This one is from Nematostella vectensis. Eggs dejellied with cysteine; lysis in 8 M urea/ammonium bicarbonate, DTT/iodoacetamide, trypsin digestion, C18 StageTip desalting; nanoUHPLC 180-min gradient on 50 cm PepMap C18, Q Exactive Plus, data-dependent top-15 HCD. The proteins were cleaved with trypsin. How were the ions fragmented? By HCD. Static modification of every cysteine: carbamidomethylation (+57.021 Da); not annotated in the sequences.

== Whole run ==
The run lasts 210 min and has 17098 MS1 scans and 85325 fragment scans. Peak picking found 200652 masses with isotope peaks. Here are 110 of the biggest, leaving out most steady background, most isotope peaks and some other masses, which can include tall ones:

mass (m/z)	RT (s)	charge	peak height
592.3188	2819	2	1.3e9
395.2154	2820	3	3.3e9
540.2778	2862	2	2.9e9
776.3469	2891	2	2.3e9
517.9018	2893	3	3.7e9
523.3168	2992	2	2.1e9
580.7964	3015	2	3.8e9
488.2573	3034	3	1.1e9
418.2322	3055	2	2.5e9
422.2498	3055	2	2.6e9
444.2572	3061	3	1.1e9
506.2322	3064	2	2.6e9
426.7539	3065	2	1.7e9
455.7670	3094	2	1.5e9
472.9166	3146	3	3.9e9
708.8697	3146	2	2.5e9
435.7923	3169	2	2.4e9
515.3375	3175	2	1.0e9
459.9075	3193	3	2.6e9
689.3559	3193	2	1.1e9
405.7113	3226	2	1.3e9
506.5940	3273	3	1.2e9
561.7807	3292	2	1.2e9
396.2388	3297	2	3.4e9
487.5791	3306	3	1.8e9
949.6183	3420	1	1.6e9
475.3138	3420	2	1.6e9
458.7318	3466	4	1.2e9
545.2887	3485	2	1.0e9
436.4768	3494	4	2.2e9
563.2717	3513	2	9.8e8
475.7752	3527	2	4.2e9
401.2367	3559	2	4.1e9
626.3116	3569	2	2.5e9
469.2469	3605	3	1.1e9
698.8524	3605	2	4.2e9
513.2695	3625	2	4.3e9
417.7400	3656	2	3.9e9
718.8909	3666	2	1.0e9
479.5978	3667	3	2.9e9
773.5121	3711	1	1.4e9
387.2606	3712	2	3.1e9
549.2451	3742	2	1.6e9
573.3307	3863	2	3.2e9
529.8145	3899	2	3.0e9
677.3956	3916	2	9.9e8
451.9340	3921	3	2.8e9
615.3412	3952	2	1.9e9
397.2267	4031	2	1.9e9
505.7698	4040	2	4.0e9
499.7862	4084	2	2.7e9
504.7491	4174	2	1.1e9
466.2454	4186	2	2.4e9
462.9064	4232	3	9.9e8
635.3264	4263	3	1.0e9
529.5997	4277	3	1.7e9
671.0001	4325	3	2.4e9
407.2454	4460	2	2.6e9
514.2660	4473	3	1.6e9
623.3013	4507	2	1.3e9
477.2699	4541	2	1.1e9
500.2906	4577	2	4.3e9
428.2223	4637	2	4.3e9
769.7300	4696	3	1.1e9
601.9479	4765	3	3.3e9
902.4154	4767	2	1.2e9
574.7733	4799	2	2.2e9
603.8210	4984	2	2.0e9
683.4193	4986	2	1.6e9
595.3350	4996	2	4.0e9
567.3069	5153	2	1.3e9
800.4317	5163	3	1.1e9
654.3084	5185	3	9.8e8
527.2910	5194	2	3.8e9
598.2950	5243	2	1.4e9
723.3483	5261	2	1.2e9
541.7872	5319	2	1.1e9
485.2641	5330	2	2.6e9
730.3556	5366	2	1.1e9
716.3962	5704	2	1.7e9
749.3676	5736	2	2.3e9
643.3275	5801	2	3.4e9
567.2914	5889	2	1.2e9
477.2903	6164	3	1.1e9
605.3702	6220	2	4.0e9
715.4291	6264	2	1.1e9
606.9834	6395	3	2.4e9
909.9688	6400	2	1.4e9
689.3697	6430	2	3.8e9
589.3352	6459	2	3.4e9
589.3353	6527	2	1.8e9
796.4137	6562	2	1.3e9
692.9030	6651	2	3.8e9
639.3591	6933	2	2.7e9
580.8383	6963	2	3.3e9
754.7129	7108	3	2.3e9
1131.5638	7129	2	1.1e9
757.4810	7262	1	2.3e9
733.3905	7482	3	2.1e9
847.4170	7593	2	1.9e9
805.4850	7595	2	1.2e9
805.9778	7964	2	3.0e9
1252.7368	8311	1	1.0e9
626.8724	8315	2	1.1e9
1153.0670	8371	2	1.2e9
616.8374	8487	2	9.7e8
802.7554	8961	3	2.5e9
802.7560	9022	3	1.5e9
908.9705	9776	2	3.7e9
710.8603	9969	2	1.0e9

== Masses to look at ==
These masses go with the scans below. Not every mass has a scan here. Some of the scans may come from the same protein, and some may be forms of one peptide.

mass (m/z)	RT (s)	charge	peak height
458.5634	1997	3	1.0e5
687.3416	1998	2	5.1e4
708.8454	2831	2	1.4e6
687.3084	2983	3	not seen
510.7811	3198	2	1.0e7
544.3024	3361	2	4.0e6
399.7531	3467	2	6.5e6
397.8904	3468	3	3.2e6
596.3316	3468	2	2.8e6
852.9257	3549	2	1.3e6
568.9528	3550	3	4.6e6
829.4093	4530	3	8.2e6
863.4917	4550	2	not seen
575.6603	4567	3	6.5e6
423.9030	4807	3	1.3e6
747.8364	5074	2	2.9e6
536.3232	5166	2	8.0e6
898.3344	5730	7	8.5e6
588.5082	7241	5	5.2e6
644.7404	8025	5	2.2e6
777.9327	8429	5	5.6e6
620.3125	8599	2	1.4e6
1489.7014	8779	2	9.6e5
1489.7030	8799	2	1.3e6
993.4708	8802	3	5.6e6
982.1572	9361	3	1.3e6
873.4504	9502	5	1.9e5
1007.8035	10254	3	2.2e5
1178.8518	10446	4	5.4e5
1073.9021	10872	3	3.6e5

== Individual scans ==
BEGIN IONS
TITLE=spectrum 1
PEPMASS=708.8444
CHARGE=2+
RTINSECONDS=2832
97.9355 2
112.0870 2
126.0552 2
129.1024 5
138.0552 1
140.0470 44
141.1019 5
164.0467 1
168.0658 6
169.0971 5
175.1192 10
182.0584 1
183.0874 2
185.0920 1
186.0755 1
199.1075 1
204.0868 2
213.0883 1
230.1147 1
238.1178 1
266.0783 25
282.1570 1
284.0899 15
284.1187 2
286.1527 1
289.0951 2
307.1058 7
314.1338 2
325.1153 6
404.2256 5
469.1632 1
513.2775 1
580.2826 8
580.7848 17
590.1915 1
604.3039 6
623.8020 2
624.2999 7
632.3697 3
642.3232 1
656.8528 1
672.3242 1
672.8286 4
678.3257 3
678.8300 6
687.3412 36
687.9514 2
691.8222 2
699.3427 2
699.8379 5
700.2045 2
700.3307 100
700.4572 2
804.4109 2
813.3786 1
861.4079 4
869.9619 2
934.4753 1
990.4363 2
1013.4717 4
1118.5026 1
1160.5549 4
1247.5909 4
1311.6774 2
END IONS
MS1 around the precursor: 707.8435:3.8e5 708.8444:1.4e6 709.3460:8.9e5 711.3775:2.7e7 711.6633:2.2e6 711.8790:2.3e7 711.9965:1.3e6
Best candidate: [Carbamyl]-RVQEQEAETQR [70%]
Fragment annotation:
700.3307,p-NH3 2+
175.1192,y1
604.3039,y5
404.2256,y3
699.8379,p-H2O 2+
861.4079,y7
1013.4717,b8
112.0870,R-NH3 immonium
990.4363,y8
1118.5026,y9
286.1527,y2-NH3
813.3786,b6
282.1570,b2-NH3

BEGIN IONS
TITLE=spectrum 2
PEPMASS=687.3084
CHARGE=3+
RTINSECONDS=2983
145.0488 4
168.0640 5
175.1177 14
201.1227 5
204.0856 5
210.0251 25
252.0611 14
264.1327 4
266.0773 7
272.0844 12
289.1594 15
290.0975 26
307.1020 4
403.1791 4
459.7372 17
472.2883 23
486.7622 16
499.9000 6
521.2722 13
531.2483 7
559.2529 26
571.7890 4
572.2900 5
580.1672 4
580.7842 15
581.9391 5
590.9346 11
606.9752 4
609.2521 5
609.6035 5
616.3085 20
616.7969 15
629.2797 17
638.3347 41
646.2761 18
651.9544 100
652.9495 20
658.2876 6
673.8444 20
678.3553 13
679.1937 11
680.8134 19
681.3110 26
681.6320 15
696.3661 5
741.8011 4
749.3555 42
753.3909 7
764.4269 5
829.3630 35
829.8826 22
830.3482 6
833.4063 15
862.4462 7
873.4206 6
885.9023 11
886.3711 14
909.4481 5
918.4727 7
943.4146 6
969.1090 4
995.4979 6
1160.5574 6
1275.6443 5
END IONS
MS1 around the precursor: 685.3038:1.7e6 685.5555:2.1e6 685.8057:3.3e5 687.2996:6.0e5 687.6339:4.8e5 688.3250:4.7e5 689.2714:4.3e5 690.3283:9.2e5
Best candidate: SSDLCHEGIVGDRSEENR [90%]
Fragment annotation:
749.3555,y13 2+
829.3630,y14 2+
290.0975,b3
681.3110,p-H2O 3+
616.3085,y11 2+
680.8134,y12 2+
629.2797,y16 3+
289.1594,y2
681.6320,p-NH3 3+
886.3711,b16 2+
175.1177,y1
272.0844,b3-H2O
885.9023,y15 2+
531.2483,y9 2+
943.4146,b17 2+
658.2876,y17 3+
403.1791,b4

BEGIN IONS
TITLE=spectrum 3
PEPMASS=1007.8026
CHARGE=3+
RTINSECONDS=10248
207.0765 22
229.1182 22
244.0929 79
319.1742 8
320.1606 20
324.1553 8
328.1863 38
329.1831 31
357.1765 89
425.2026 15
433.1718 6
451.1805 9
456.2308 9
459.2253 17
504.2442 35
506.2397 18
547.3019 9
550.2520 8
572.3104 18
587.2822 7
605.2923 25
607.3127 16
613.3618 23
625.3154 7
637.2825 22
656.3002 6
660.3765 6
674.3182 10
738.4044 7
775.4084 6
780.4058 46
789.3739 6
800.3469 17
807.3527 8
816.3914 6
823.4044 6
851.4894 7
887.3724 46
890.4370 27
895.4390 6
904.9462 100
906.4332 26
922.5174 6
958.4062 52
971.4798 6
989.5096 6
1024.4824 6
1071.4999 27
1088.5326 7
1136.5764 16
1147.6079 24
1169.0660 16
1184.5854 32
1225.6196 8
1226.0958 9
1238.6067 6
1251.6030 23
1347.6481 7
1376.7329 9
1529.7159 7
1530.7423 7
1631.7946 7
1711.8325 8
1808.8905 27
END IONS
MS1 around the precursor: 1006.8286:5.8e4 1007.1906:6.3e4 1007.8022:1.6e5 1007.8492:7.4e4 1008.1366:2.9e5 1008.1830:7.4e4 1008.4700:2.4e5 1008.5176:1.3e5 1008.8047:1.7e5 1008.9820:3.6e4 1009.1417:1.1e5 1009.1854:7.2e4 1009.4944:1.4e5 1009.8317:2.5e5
Best candidate: [Carbamyl]-EAIFTSDVFCPPETTVLLASYMCQAK [90%]
Fragment annotation:
904.9462,y16 2+
357.1765,b3
244.0929,b2
958.4062,y8
887.3724,y7
504.2442,b4
1184.5854,y10
329.1831,a3
1071.4999,y9
1808.8905,y16
906.4332,b8
605.2923,b5
637.2825,y5
506.2397,y4
800.3469,y6
425.2026,int(PPET)
674.3182,b6-H2O
451.1805,int(FTSD)
324.1553,int(PPE)
807.3527,b7
1711.8325,y15
587.2822,b5-H2O
625.3154,int(PPETTV)

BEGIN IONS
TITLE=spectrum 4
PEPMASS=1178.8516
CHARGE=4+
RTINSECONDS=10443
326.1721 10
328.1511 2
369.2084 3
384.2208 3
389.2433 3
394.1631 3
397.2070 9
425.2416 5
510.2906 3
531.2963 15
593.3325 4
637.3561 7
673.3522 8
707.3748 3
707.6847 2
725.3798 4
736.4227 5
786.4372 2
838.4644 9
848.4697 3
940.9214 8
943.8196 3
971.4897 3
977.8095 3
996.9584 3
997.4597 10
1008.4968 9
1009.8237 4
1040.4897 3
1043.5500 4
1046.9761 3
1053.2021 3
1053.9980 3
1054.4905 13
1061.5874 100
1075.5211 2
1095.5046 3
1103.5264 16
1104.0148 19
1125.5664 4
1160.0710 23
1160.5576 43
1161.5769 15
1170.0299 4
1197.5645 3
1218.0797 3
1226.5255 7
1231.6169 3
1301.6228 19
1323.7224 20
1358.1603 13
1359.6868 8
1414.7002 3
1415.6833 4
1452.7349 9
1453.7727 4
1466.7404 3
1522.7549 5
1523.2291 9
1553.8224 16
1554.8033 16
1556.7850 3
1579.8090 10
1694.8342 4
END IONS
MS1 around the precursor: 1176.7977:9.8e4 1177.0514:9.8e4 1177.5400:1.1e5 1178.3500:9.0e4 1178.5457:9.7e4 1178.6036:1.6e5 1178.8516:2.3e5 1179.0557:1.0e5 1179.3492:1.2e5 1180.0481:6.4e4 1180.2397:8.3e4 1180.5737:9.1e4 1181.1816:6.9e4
Best candidate: LTEFWEQEYHKDMAALNVLPADILTNITEYVPEVVTFIEK isolated at M+3 [80%]; or LTEFWEQEYHKDMAALNVLPADILTN[Deamidated]ITEYVPEVVTFIEK isolated at M+2 [5%]
Fragment annotation for the first candidate:
1061.5874,y9
1160.0710,b19 2+
1323.7224,y11
1301.6228,b22 2+
1103.5264,b18 2+
1553.8224,y13
531.2963,y9 2+
1358.1603,b23 2+
1054.4905,b17 2+ isotope
997.4597,b16 2+ isotope
326.1721,b3-H2O
397.2070,int(LPAD)
1452.7349,y12
673.3522,int(PEVVTF)
637.3561,y5
1226.5255,b9
736.4227,y6
425.2416,int(VPEV)
1414.7002,b24 2+
996.9584,b16 2+
394.1631,int(TEY)
1053.9980,b17 2+
389.2433,y3
510.2906,int(PADIL)

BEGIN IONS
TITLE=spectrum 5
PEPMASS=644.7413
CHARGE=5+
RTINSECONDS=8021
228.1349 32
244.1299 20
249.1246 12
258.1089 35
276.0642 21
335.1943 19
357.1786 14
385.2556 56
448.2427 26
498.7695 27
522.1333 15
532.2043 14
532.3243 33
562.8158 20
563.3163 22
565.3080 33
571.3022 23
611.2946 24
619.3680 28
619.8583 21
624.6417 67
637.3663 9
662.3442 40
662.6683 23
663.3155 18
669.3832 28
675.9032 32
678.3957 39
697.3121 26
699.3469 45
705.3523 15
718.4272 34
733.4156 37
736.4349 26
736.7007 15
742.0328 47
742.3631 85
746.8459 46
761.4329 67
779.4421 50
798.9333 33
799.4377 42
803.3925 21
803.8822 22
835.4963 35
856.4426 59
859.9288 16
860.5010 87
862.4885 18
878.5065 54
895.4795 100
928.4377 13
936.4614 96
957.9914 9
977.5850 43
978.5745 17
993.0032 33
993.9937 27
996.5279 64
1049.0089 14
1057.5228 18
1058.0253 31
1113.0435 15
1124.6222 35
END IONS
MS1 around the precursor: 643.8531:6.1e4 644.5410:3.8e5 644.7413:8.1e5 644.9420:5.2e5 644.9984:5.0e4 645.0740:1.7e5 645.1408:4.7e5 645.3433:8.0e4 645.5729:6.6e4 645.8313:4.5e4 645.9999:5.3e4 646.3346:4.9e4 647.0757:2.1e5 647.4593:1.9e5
Best candidate: DMAALNVLPADILTN[Deamidated]ITEYVPEVVTFIEK [20%]; or DMAALN[Deamidated]VLPADILTNITEYVPEVVTFIEK [10%]; or DMAALNVLPADILTNITEYVPEVVTFIEK isolated at M+1 [10%]
Fragment annotation for the first candidate:
996.5279,b10
835.4963,y7
718.4272,y6-H2O
736.4349,y6
637.3663,y5

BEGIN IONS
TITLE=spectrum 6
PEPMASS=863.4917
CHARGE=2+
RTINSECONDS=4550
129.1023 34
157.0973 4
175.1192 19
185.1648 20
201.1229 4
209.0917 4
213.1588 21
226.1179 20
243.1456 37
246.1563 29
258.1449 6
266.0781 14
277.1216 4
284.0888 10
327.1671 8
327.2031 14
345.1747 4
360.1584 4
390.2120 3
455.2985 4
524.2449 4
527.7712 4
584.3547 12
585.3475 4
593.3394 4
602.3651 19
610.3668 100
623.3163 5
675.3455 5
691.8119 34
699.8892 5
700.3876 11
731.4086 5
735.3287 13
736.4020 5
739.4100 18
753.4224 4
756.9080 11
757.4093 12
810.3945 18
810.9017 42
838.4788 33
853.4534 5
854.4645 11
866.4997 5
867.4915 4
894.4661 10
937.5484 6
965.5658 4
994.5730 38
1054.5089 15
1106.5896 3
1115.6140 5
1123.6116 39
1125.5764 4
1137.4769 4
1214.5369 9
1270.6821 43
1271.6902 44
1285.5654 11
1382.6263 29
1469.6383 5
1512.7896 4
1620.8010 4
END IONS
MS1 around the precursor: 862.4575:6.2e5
Best candidate: VINKFEGVVEPPQIR isolated at M+1 [99%]
Fragment annotation:
610.3668,y5
1271.6902,y11 isotope
1270.6821,y11
1123.6116,y10
994.5730,y9
243.1456,int(NK)
129.1023,int(GV-CO)
838.4788,y7
213.1588,b2
226.1179,int(PQ)
185.1648,a2
175.1192,y1
602.3651,b5
739.4100,y6
327.2031,b3
757.4093,y13 2+ isotope
584.3547,b5-H2O
756.9080,y13 2+
700.3876,y12 2+ isotope
937.5484,y8
699.8892,y12 2+
1115.6140,b10
731.4086,b6
455.2985,b4
593.3394,y5-NH3
157.0973,int(GV)
390.2120,int(NKF)
1106.5896,y10-NH3

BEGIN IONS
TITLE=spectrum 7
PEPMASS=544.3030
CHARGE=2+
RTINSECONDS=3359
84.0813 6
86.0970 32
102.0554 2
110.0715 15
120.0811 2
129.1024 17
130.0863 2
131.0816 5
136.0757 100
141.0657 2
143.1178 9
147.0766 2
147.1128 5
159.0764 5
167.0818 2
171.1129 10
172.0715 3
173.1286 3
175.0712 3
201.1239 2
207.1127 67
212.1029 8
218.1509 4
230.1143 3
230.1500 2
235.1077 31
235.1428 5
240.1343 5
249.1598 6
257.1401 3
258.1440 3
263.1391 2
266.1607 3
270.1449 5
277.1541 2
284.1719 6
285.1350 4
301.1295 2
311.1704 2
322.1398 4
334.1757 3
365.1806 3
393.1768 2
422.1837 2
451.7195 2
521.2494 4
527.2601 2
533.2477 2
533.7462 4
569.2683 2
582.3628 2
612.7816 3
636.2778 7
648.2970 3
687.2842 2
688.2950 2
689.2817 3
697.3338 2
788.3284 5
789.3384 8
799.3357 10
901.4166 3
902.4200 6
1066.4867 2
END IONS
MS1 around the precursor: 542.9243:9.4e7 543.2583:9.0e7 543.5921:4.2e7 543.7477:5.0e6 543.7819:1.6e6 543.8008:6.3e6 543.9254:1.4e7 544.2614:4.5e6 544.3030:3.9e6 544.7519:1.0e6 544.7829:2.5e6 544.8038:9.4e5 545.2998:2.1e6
Best candidate: no peptide assigned

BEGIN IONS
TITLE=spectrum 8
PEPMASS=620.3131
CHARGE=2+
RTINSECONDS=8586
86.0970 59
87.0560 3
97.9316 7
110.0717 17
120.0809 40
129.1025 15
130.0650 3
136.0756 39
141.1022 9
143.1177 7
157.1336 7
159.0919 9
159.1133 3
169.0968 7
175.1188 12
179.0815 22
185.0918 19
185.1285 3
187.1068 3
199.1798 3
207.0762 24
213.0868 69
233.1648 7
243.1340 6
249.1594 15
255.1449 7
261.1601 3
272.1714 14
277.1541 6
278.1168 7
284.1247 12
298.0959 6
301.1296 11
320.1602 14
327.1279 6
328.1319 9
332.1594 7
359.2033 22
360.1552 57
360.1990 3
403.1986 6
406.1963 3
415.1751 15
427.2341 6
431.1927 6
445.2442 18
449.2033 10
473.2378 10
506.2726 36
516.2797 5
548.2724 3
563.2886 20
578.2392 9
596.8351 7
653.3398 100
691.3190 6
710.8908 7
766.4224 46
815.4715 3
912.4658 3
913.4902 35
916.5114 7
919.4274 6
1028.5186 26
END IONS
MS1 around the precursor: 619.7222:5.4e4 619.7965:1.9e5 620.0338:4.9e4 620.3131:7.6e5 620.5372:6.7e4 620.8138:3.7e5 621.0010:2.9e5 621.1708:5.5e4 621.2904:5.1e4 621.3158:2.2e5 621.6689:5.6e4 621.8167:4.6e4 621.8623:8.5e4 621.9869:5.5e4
Best candidate: [Carbamyl]-APDFIFFSPR [90%]
Fragment annotation:
653.3398,y5
213.0868,int(PD)
86.0970,L/I immonium
360.1552,int(PDF)
766.4224,y6
120.0809,F immonium
506.2726,y4
913.4902,y7
1028.5186,y8
359.2033,y3
563.2886,y9 2+
185.0918,int(SP)
272.1714,y2
175.1188,y1
473.2378,int(PDFI)
233.1648,int(FI-CO)
332.1594,int(FSP)
255.1449,y2-NH3
327.1279,b3
261.1601,int(FI)
87.0560,a1

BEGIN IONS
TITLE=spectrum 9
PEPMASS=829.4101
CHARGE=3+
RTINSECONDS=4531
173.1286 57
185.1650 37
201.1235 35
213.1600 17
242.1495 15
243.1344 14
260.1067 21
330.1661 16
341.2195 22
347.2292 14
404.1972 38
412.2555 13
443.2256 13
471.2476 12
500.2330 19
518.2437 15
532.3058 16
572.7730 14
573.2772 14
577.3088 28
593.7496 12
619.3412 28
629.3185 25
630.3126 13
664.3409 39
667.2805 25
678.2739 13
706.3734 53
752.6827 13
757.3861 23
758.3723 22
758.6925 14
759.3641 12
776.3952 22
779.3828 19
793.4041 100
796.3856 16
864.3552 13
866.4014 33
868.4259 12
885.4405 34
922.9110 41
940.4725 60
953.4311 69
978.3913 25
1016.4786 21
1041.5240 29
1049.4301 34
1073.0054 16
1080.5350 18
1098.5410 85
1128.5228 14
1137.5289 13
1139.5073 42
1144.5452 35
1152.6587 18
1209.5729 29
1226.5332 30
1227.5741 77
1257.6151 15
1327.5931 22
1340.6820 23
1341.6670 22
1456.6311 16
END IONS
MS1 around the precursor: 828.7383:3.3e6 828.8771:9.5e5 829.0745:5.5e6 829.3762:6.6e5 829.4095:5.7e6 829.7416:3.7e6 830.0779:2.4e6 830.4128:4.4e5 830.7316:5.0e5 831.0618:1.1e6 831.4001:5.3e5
Best candidate: VLQATKPTVVDFHANWCNPCK isolated at M+1 [99%]
Fragment annotation:
922.9110,y15 2+
404.1972,y3
185.1650,a2
1049.4301,y8
1041.5240,b18 2+
978.3913,y7
667.2805,y10 2+
341.2195,b3
500.2330,y4-H2O
1152.6587,b11
213.1600,b2
1073.0054,y18 2+
518.2437,y4
1128.5228,y19-NH3 2+
864.3552,y6
678.2739,y5
412.2555,b4
593.7496,y9 2+

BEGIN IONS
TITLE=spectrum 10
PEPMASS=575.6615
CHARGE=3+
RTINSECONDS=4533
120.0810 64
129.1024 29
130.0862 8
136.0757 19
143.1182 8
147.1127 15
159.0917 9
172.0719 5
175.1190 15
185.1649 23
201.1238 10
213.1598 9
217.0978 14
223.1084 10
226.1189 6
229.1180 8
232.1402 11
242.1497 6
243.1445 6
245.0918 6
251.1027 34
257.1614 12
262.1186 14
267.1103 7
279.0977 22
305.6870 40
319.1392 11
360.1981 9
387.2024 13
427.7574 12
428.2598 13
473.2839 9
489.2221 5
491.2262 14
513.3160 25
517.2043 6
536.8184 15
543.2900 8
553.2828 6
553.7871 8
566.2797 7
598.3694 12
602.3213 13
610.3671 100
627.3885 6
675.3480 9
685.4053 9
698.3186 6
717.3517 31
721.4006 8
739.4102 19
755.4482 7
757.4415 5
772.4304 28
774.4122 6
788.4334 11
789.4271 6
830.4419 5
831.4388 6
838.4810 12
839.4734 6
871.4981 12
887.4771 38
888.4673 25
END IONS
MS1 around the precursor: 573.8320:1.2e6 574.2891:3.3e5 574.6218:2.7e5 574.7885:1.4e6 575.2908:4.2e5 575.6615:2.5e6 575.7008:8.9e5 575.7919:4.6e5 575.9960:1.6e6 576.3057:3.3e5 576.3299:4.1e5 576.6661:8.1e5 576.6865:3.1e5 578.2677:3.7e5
Best candidate: VINKFEGVVEPPQIR [99%]
Fragment annotation:
610.3671,y5
120.0810,F immonium
305.6870,y5 2+
513.3160,y4
185.1649,a2
739.4102,y6
175.1190,y1
838.4810,y7
257.1614,y4 2+
788.4334,b7
213.1598,b2
721.4006,y6-H2O

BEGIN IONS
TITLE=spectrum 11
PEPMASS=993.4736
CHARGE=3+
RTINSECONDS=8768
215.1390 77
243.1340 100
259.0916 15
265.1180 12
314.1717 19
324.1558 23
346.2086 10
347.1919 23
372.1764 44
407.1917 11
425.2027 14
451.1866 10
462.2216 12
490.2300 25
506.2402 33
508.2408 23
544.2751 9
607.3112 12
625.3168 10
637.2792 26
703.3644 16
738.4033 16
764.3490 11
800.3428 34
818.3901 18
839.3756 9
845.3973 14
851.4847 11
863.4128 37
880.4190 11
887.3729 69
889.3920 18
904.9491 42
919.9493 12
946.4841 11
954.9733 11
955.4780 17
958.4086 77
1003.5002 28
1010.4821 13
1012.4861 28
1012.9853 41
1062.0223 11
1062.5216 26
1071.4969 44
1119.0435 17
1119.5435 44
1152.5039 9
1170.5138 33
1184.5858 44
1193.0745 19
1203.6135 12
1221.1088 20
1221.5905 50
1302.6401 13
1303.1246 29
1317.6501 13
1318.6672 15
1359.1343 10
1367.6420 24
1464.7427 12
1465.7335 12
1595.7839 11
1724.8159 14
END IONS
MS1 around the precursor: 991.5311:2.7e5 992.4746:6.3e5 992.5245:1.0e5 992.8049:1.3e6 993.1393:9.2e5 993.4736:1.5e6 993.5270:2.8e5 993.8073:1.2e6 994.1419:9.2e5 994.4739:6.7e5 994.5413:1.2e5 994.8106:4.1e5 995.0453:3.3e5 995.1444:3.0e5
Compared with scan 3, the neutral mass is about 42.99 Da lighter. Recurring here: that scan's y4, y5, y6, y7, y8, y9, y10 and y16 2+. Moved by the same mass: that scan's b7 to 764.3490.
Best candidate: EAIFTSDVFCPPETTVLLASYMCQAK [99%]
Fragment annotation:
958.4086,y8
887.3729,y7
1071.4969,y9
1184.5858,y10
904.9491,y16 2+
863.4128,b8
800.3428,y6
506.2402,y4
1170.5138,b10
637.2792,y5
324.1558,int(PPE)
314.1717,b3
425.2027,int(PPET)
845.3973,b8-H2O
1010.4821,b9
764.3490,b7
346.2086,y3
625.3168,int(PPETTV)
1152.5039,b10-H2O
544.2751,b5-H2O

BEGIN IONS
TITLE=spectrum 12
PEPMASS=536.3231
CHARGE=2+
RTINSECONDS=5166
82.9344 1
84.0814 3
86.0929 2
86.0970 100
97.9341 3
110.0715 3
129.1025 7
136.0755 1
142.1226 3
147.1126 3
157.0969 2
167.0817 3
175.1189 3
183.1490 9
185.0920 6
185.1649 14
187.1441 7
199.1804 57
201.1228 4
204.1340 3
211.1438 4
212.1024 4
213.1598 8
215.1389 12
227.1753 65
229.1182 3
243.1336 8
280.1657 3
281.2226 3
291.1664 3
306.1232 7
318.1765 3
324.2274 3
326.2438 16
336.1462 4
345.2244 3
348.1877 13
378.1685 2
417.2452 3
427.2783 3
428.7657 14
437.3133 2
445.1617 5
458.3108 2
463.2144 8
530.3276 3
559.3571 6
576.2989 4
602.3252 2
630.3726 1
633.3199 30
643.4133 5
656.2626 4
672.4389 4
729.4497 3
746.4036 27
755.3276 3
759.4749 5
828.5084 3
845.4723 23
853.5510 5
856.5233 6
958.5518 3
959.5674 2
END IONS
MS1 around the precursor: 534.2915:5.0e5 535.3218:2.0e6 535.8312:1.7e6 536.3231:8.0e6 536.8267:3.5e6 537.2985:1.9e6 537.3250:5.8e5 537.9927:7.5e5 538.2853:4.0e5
Best candidate: ILVLGLDGSGK [99%]
Fragment annotation:
86.0970,L/I immonium
227.1753,b2
199.1804,a2
633.3199,y7
746.4036,y8
845.4723,y9
326.2438,b3
185.1649,int(LV-CO)
348.1877,y4
463.2144,y5
213.1598,int(LV)
129.1025,y1-H2O
201.1228,int(LD-CO)
576.2989,y6
229.1182,int(LD)
204.1340,y2
84.0814,K-NH3 immonium
291.1664,y3
147.1126,y1
958.5518,y10

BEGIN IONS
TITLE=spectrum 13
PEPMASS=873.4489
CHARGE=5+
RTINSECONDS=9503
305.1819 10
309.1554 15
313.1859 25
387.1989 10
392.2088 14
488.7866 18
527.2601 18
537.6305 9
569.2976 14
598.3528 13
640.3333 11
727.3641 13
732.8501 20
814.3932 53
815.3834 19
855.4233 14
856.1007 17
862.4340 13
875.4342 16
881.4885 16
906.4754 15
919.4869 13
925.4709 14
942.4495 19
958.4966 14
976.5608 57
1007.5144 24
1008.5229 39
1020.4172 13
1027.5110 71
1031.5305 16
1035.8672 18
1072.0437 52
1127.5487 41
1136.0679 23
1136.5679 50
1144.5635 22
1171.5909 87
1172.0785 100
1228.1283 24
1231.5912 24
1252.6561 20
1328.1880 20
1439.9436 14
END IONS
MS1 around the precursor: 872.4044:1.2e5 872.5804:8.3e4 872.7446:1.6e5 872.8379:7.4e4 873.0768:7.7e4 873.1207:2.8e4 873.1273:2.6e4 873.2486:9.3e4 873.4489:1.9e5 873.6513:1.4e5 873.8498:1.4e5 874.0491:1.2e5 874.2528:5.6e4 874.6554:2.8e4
Best candidate: VILQGSGDQEPQTELIAQLAQEFYNSHLFEPLLNNLHR isolated at M+1 [55%]
Fragment annotation:
1171.5909,y19 2+
1027.5110,b10
976.5608,y8
1072.0437,y17 2+
1136.5679,y18 2+ isotope
1127.5487,y18-NH3 2+
313.1859,int(IAQ)
1007.5144,y16 2+
1228.1283,y20 2+
1136.0679,y18 2+
1252.6561,y10
527.2601,int(HLFE)
488.7866,y8 2+
925.4709,y15-NH3 2+
598.3528,b6

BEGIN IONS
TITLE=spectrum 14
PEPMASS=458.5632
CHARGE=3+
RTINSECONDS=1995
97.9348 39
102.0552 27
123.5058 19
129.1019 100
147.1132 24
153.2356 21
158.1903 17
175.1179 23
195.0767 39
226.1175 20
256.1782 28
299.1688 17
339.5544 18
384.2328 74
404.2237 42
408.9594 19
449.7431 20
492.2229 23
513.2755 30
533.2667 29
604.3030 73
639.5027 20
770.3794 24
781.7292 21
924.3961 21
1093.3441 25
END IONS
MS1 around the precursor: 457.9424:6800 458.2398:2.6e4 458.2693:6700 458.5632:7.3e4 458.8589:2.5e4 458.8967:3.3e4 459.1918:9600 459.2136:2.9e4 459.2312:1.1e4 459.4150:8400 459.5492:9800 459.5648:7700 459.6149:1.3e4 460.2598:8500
Best candidate: RVQEQEAETQR [99%]
Fragment annotation:
384.2328,b3
604.3030,y5
404.2237,y3
513.2755,b4
533.2667,y4
256.1782,b2
102.0552,E immonium
770.3794,b6
175.1179,y1

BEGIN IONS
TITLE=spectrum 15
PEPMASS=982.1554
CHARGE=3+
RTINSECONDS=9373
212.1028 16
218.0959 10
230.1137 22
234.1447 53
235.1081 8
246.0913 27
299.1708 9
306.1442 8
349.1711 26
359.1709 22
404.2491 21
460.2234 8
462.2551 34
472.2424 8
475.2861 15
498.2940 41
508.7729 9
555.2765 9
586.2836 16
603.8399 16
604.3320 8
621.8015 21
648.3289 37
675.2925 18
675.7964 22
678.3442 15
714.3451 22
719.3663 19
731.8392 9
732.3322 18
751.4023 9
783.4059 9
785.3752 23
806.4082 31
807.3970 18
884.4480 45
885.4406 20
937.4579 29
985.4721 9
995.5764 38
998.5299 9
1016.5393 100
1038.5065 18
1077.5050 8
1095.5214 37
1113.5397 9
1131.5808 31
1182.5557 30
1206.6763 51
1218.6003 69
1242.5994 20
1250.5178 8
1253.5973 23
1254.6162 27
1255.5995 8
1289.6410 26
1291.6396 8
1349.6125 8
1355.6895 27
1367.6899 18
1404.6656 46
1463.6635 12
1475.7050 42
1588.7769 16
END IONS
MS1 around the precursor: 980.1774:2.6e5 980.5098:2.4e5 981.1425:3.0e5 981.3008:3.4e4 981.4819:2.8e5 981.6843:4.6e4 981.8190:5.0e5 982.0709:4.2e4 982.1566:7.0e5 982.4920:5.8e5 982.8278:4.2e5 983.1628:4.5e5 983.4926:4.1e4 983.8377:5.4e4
Best candidate: GKADDVQAVTQELLADASDPLSAWLDSK isolated at M+1 [99%]
Fragment annotation:
1016.5393,y9
1218.6003,y11
234.1447,y2
1404.6656,y13
884.4480,b9
1475.7050,y14
648.3289,y5
462.2551,y4
1131.5808,y10
806.4082,y7
1355.6895,b13
349.1711,y3
1289.6410,y12
785.3752,b8
230.1137,int(TQ)
714.3451,b7
621.8015,b12 2+
1242.5994,b12
719.3663,y6
212.1028,int(TQ-H2O)
1588.7769,y15
586.2836,b6
678.3442,b13 2+
508.7729,y9 2+
299.1708,int(VQA)
1113.5397,b11
998.5299,y9-H2O
235.1081,b5-H2O 2+
472.2424,int(TQEL)

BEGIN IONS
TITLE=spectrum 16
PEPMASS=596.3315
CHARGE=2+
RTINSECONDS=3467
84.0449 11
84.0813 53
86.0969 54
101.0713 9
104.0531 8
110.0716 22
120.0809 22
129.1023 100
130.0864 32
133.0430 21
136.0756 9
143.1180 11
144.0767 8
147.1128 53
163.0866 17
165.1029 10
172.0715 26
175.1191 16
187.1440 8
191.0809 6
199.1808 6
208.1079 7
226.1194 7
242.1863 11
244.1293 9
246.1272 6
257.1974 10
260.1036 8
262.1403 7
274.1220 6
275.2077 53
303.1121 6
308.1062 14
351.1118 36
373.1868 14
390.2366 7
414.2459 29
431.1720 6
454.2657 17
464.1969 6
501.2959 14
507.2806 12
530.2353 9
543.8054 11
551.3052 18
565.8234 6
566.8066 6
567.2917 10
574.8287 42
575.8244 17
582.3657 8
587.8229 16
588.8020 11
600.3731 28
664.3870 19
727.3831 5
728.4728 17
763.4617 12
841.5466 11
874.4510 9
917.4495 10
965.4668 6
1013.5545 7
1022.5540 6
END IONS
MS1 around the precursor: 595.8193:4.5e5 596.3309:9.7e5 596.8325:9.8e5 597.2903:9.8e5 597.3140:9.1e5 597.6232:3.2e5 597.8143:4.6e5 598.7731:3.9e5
Best candidate: [Carbamyl]-FCIKPIDKK [90%]
Fragment annotation:
129.1023,y1-H2O
86.0969,L/I immonium
84.0813,K-NH3 immonium
275.2077,y2
147.1128,y1
351.1118,b2
130.0864,y1-NH3
600.3731,y5
120.0809,F immonium
133.0430,C(cam) immonium
454.2657,int(KPID)
728.4728,y6
163.0866,a1
587.8229,p-NH3 2+
501.2959,y8 2+
841.5466,y7
917.4495,b7
257.1974,y2-H2O
582.3657,y5-H2O
390.2366,y3
464.1969,b3
191.0809,b1

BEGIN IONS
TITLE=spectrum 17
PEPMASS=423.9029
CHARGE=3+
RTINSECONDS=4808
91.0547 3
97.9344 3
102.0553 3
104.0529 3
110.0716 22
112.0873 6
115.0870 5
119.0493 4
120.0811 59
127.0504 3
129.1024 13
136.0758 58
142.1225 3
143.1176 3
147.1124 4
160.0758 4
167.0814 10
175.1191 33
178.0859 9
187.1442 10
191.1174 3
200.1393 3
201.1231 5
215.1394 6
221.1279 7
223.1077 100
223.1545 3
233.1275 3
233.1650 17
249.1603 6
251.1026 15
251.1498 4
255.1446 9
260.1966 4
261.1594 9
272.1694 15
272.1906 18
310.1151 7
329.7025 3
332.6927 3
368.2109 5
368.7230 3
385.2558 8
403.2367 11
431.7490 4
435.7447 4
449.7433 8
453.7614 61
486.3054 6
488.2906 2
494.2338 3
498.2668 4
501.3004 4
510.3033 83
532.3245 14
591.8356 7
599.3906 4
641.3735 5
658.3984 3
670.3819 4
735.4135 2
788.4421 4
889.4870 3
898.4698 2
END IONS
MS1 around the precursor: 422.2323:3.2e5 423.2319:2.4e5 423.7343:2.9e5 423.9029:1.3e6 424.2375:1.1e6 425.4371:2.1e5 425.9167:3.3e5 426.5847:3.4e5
Best candidate: SYITFDIVRR [99%]
Fragment annotation:
223.1077,a2
510.3033,y8 2+
453.7614,y7 2+
120.0811,F immonium
136.0758,Y immonium
175.1191,y1
272.1906,y4 2+
251.1026,b2
403.2367,y6 2+
187.1442,int(IT-CO)
591.8356,y9 2+
215.1394,int(IT)
112.0873,R-NH3 immonium
641.3735,y5-NH3
501.3004,y8-H2O 2+
788.4421,y6-NH3
329.7025,y5 2+
658.3984,y5
889.4870,y7-NH3

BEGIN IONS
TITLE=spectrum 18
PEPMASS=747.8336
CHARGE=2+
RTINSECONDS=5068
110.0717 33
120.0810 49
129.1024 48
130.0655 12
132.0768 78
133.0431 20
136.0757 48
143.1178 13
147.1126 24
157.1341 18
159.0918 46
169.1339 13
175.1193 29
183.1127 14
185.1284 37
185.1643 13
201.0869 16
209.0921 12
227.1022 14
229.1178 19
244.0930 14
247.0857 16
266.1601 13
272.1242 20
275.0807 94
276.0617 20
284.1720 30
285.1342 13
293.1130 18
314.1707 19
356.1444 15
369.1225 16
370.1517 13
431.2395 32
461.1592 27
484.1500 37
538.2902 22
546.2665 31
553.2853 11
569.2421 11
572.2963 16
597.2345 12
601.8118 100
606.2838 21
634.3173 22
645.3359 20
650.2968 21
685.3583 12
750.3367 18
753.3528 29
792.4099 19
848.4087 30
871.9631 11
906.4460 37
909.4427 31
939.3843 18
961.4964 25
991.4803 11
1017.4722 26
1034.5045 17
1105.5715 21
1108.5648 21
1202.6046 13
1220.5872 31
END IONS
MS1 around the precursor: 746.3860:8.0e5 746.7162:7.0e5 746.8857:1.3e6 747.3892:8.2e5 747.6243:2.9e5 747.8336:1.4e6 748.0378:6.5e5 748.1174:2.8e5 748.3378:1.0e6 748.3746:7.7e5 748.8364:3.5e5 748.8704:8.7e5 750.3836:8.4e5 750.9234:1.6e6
Best candidate: NCWQNFVDFHK [99%]
Fragment annotation:
275.0807,b2
120.0810,F immonium
129.1024,y1-H2O
159.0918,W immonium
906.4460,y7
110.0717,H immonium
431.2395,y3
546.2665,y4
1220.5872,y9
284.1720,y2
461.1592,b3
1017.4722,y8-NH3
147.1126,y1
133.0431,C(cam) immonium
645.3359,y5
792.4099,y6
1034.5045,y8
247.0857,a2
266.1601,y2-H2O

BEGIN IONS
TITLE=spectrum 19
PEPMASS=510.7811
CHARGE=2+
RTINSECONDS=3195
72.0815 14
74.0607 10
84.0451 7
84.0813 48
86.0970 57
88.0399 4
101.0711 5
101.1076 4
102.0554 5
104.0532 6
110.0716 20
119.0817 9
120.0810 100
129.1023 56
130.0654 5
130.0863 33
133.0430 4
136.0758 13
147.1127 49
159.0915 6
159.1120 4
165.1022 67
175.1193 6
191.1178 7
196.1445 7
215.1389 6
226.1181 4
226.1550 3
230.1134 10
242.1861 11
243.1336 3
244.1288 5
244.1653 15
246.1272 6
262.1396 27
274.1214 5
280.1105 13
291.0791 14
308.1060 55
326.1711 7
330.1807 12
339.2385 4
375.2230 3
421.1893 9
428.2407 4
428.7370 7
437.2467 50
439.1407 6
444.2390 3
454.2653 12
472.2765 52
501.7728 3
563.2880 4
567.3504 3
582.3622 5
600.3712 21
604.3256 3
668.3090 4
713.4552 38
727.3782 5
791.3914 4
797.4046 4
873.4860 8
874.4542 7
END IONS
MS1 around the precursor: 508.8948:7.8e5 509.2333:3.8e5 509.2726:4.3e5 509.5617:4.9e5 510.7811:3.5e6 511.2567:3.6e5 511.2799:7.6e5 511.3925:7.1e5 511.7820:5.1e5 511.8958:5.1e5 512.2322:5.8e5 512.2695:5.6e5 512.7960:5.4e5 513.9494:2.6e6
Best candidate: FCIKPIDK [99%]
Fragment annotation:
120.0810,F immonium
86.0970,L/I immonium
129.1023,y1-H2O
308.1060,b2
472.2765,y4
437.2467,y7 2+
147.1127,y1
84.0813,K-NH3 immonium
713.4552,y6
130.0863,y1-NH3
262.1396,y2
600.3712,y5
280.1105,a2
454.2653,y4-H2O
242.1861,int(IK)
421.1893,b3
873.4860,y7
874.4542,b7
326.1711,int(PID)
428.7370,y7-NH3 2+
246.1272,int(CI-CO)
582.3622,y5-H2O
244.1288,y2-H2O
274.1214,int(CI)
428.2407,y7-H2O 2+
88.0399,D immonium
339.2385,int(IKP)
101.1076,K immonium
133.0430,C(cam) immonium
226.1550,int(KP)
501.7728,p-H2O 2+
375.2230,y3

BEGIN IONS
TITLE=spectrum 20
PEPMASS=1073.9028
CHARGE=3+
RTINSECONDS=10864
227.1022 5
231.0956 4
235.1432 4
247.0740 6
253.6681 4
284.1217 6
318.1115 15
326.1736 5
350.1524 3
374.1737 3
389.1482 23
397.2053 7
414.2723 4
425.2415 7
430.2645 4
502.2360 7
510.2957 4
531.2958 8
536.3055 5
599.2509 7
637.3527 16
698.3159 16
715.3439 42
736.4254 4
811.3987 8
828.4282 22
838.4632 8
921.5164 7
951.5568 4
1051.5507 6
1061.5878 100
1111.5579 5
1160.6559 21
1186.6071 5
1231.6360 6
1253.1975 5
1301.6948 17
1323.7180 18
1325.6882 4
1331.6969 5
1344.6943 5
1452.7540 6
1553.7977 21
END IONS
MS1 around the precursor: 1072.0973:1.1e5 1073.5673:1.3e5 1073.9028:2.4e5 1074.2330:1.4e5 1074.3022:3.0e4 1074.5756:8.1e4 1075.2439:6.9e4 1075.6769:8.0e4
Best candidate: DMAALNVLPADILTNITEYVPEVVTFIEK isolated at M+1 [95%]
Fragment annotation:
1061.5878,y9
715.3439,b7
389.1482,b4
828.4282,b8
1553.7977,y13
1160.6559,y10
1323.7180,y11
637.3527,y5
698.3159,b7-NH3
318.1115,b3
811.3987,b8-NH3
531.2958,y9 2+
502.2360,b5
425.2415,int(VPEV)
397.2053,int(LPAD)
599.2509,b6-NH3
1452.7540,y12
284.1217,int(PAD)
247.0740,b2
1111.5579,b11
326.1736,int(VPE)
536.3055,y4
227.1022,int(PE)
231.0956,int(TE)
736.4254,y6

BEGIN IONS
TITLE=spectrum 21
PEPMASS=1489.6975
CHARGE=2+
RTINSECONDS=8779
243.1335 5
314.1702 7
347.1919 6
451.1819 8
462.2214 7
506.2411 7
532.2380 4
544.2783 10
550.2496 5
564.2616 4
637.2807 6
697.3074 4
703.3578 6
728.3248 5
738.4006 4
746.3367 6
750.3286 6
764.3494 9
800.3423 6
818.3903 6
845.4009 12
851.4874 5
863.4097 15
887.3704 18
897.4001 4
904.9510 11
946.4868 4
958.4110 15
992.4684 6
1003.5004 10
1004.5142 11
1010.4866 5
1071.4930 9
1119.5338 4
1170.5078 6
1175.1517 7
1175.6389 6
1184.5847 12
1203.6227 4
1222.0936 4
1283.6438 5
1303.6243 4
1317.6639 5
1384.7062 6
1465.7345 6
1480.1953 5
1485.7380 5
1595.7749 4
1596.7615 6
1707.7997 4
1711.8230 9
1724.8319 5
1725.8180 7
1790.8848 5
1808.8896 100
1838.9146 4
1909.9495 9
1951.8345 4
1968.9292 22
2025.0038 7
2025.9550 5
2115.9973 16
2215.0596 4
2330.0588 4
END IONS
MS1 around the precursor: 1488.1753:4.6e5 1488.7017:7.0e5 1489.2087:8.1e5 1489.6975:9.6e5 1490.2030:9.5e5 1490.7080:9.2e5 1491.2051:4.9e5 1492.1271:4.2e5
Same neutral mass as scan 11, at another charge and at about the same time. Recurring here: that scan's y4, y5, y6, y7, y8, y9, y10 and y16 2+.
Best candidate: EAIFTSDVFCPPETTVLLASYMCQAK [99%]
Fragment annotation:
1808.8896,y16
1968.9292,y17
887.3704,y7
2115.9973,y18
958.4110,y8
863.4097,b8
845.4009,b8-H2O
1184.5847,y10
904.9510,y16 2+
544.2783,b5-H2O
764.3494,b7
1071.4930,y9
1711.8230,y15
451.1819,int(FTSD)
506.2411,y4
314.1702,b3
1596.7615,y14-H2O
1384.7062,y12
746.3367,b7-H2O
800.3423,y6
637.2807,y5
992.4684,b9-H2O
1170.5078,b10
1010.4866,b9
1485.7380,y13
1790.8848,y16-H2O
1283.6438,y11
2215.0596,y19
2330.0588,y20

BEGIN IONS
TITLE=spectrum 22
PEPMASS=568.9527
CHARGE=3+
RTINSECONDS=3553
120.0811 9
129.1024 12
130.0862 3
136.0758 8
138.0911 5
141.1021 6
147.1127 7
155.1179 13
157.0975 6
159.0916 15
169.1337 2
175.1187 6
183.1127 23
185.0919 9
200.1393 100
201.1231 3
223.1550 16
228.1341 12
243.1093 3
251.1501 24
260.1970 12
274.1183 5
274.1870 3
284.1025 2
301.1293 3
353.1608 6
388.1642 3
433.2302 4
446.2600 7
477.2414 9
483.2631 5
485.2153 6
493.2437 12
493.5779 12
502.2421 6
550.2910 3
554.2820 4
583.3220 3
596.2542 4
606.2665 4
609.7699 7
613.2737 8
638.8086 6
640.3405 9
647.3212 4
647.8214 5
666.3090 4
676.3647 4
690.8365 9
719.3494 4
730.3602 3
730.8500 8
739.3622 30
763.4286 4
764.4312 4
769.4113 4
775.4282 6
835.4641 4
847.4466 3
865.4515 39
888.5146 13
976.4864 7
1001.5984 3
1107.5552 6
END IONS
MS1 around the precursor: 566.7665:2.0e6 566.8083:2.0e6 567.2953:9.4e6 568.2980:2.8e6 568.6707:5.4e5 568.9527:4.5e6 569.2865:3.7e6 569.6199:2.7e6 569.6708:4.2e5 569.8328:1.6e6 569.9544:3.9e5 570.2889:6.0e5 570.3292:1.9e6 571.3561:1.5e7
Best candidate: NLPSWNQPQGHGELK [99%]
Fragment annotation:
200.1393,a2
865.4515,y8
739.3622,y13 2+
159.0916,W immonium
260.1970,y2
493.5779,y13 3+ isotope
129.1024,y1-H2O
493.2437,y13 3+
228.1341,b2
640.3405,y6
690.8365,y12 2+
185.0919,int(PS)
613.2737,int(PSWNQ)
730.8500,y13-NH3 2+
147.1127,y1
446.2600,y4
976.4864,y9-NH3
157.0975,int(PS-CO)
485.2153,int(PSWN)
638.8086,y11-NH3 2+
1107.5552,y10
274.1183,int(SW)
647.8214,y11 2+ isotope
606.2665,int(PQGHGE)
647.3212,y11 2+
433.2302,y8 2+
554.2820,y10 2+
243.1093,int(NQ)
301.1293,int(WN)
583.3220,y5
130.0862,y1-NH3
847.4466,y8-H2O
730.3602,y13-H2O 2+
388.1642,int(SWN)

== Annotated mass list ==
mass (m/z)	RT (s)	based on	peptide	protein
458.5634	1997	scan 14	RVQEQEAETQR	FERM domain-containing protein (A7SXF9)
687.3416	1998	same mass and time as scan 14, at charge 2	RVQEQEAETQR	FERM domain-containing protein (A7SXF9)
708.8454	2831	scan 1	[Carbamyl]-RVQEQEAETQR (uncertain)	FERM domain-containing protein (A7SXF9), if the peptide is right
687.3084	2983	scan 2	SSDLCHEGIVGDRSEENR	FERM domain-containing protein (A7SXF9)
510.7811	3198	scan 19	FCIKPIDK	FERM domain-containing protein (A7SXF9)
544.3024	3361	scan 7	unknown	-
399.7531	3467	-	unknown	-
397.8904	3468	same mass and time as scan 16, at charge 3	[Carbamyl]-FCIKPIDKK	FERM domain-containing protein (A7SXF9)
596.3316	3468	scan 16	[Carbamyl]-FCIKPIDKK	FERM domain-containing protein (A7SXF9)
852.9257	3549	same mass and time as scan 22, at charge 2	NLPSWNQPQGHGELK	Cysteine--tRNA ligase, cytoplasmic (A7RID2)
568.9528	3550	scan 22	NLPSWNQPQGHGELK	Cysteine--tRNA ligase, cytoplasmic (A7RID2)
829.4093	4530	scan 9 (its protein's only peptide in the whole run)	VLQATKPTVVDFHANWCNPCK isolated at M+1	Thioredoxin domain-containing protein (A7REX0) (rests on one peptide)
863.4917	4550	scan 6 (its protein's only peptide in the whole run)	VINKFEGVVEPPQIR isolated at M+1	Thioredoxin domain-containing protein (A7REX0) (rests on one peptide)
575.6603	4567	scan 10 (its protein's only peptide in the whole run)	VINKFEGVVEPPQIR	Thioredoxin domain-containing protein (A7REX0) (rests on one peptide)
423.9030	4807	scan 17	SYITFDIVRR	Cysteine--tRNA ligase, cytoplasmic (A7RID2)
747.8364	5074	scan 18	NCWQNFVDFHK	Cytochrome c oxidase subunit (A7RJL7)
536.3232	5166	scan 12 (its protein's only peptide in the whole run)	ILVLGLDGSGK	Uncharacterized protein (A7RLK5) (rests on one peptide)
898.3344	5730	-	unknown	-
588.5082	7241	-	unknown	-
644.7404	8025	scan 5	DMAALNVLPADILTN[Deamidated]ITEYVPEVVTFIEK (only a guess)	Cysteine--tRNA ligase, cytoplasmic (A7RID2), if the peptide is right
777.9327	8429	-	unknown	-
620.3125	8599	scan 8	[Carbamyl]-APDFIFFSPR	FERM domain-containing protein (A7SXF9)
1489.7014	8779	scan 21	EAIFTSDVFCPPETTVLLASYMCQAK	FERM domain-containing protein (A7SXF9)
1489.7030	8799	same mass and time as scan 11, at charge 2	EAIFTSDVFCPPETTVLLASYMCQAK	FERM domain-containing protein (A7SXF9)
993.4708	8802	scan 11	EAIFTSDVFCPPETTVLLASYMCQAK	FERM domain-containing protein (A7SXF9)
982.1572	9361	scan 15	GKADDVQAVTQELLADASDPLSAWLDSK isolated at M+1	Cysteine--tRNA ligase, cytoplasmic (A7RID2)
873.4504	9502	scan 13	VILQGSGDQEPQTELIAQLAQEFYNSHLFEPLLNNLHR isolated at M+1 (uncertain)	Mo25-like protein (A7S5R7), if the peptide is right
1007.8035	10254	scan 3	[Carbamyl]-EAIFTSDVFCPPETTVLLASYMCQAK	FERM domain-containing protein (A7SXF9)
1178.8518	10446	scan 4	LTEFWEQEYHKDMAALNVLPADILTNITEYVPEVVTFIEK isolated at M+3 (uncertain)	Cysteine--tRNA ligase, cytoplasmic (A7RID2)
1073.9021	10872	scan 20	DMAALNVLPADILTNITEYVPEVVTFIEK isolated at M+1	Cysteine--tRNA ligase, cytoplasmic (A7RID2)

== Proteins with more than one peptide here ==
- Scans 2, 3, 8, 11, 14, 16, 19 and 21: 6 peptides of FERM domain-containing protein (NEMVEDRAFT_v1g247943, A7SXF9). These scans cover residues 112-137, 257-275, 387-397 and 500-517 of its 581 residues. Scan 1 may belong here too.
- Scans 4, 15, 17, 20 and 22: 5 peptides of Cysteine--tRNA ligase, cytoplasmic (NEMVEDRAFT_v1g159064, A7RID2). These scans cover residues 5-19, 59-68, 162-189 and 203-242 of its 634 residues. Scan 5 may belong here too.
- Scans 6, 9 and 10: 2 peptides of Thioredoxin domain-containing protein (NEMVEDRAFT_v1g79012, A7REX0). These scans cover residues 13-33 and 83-97 of its 106 residues.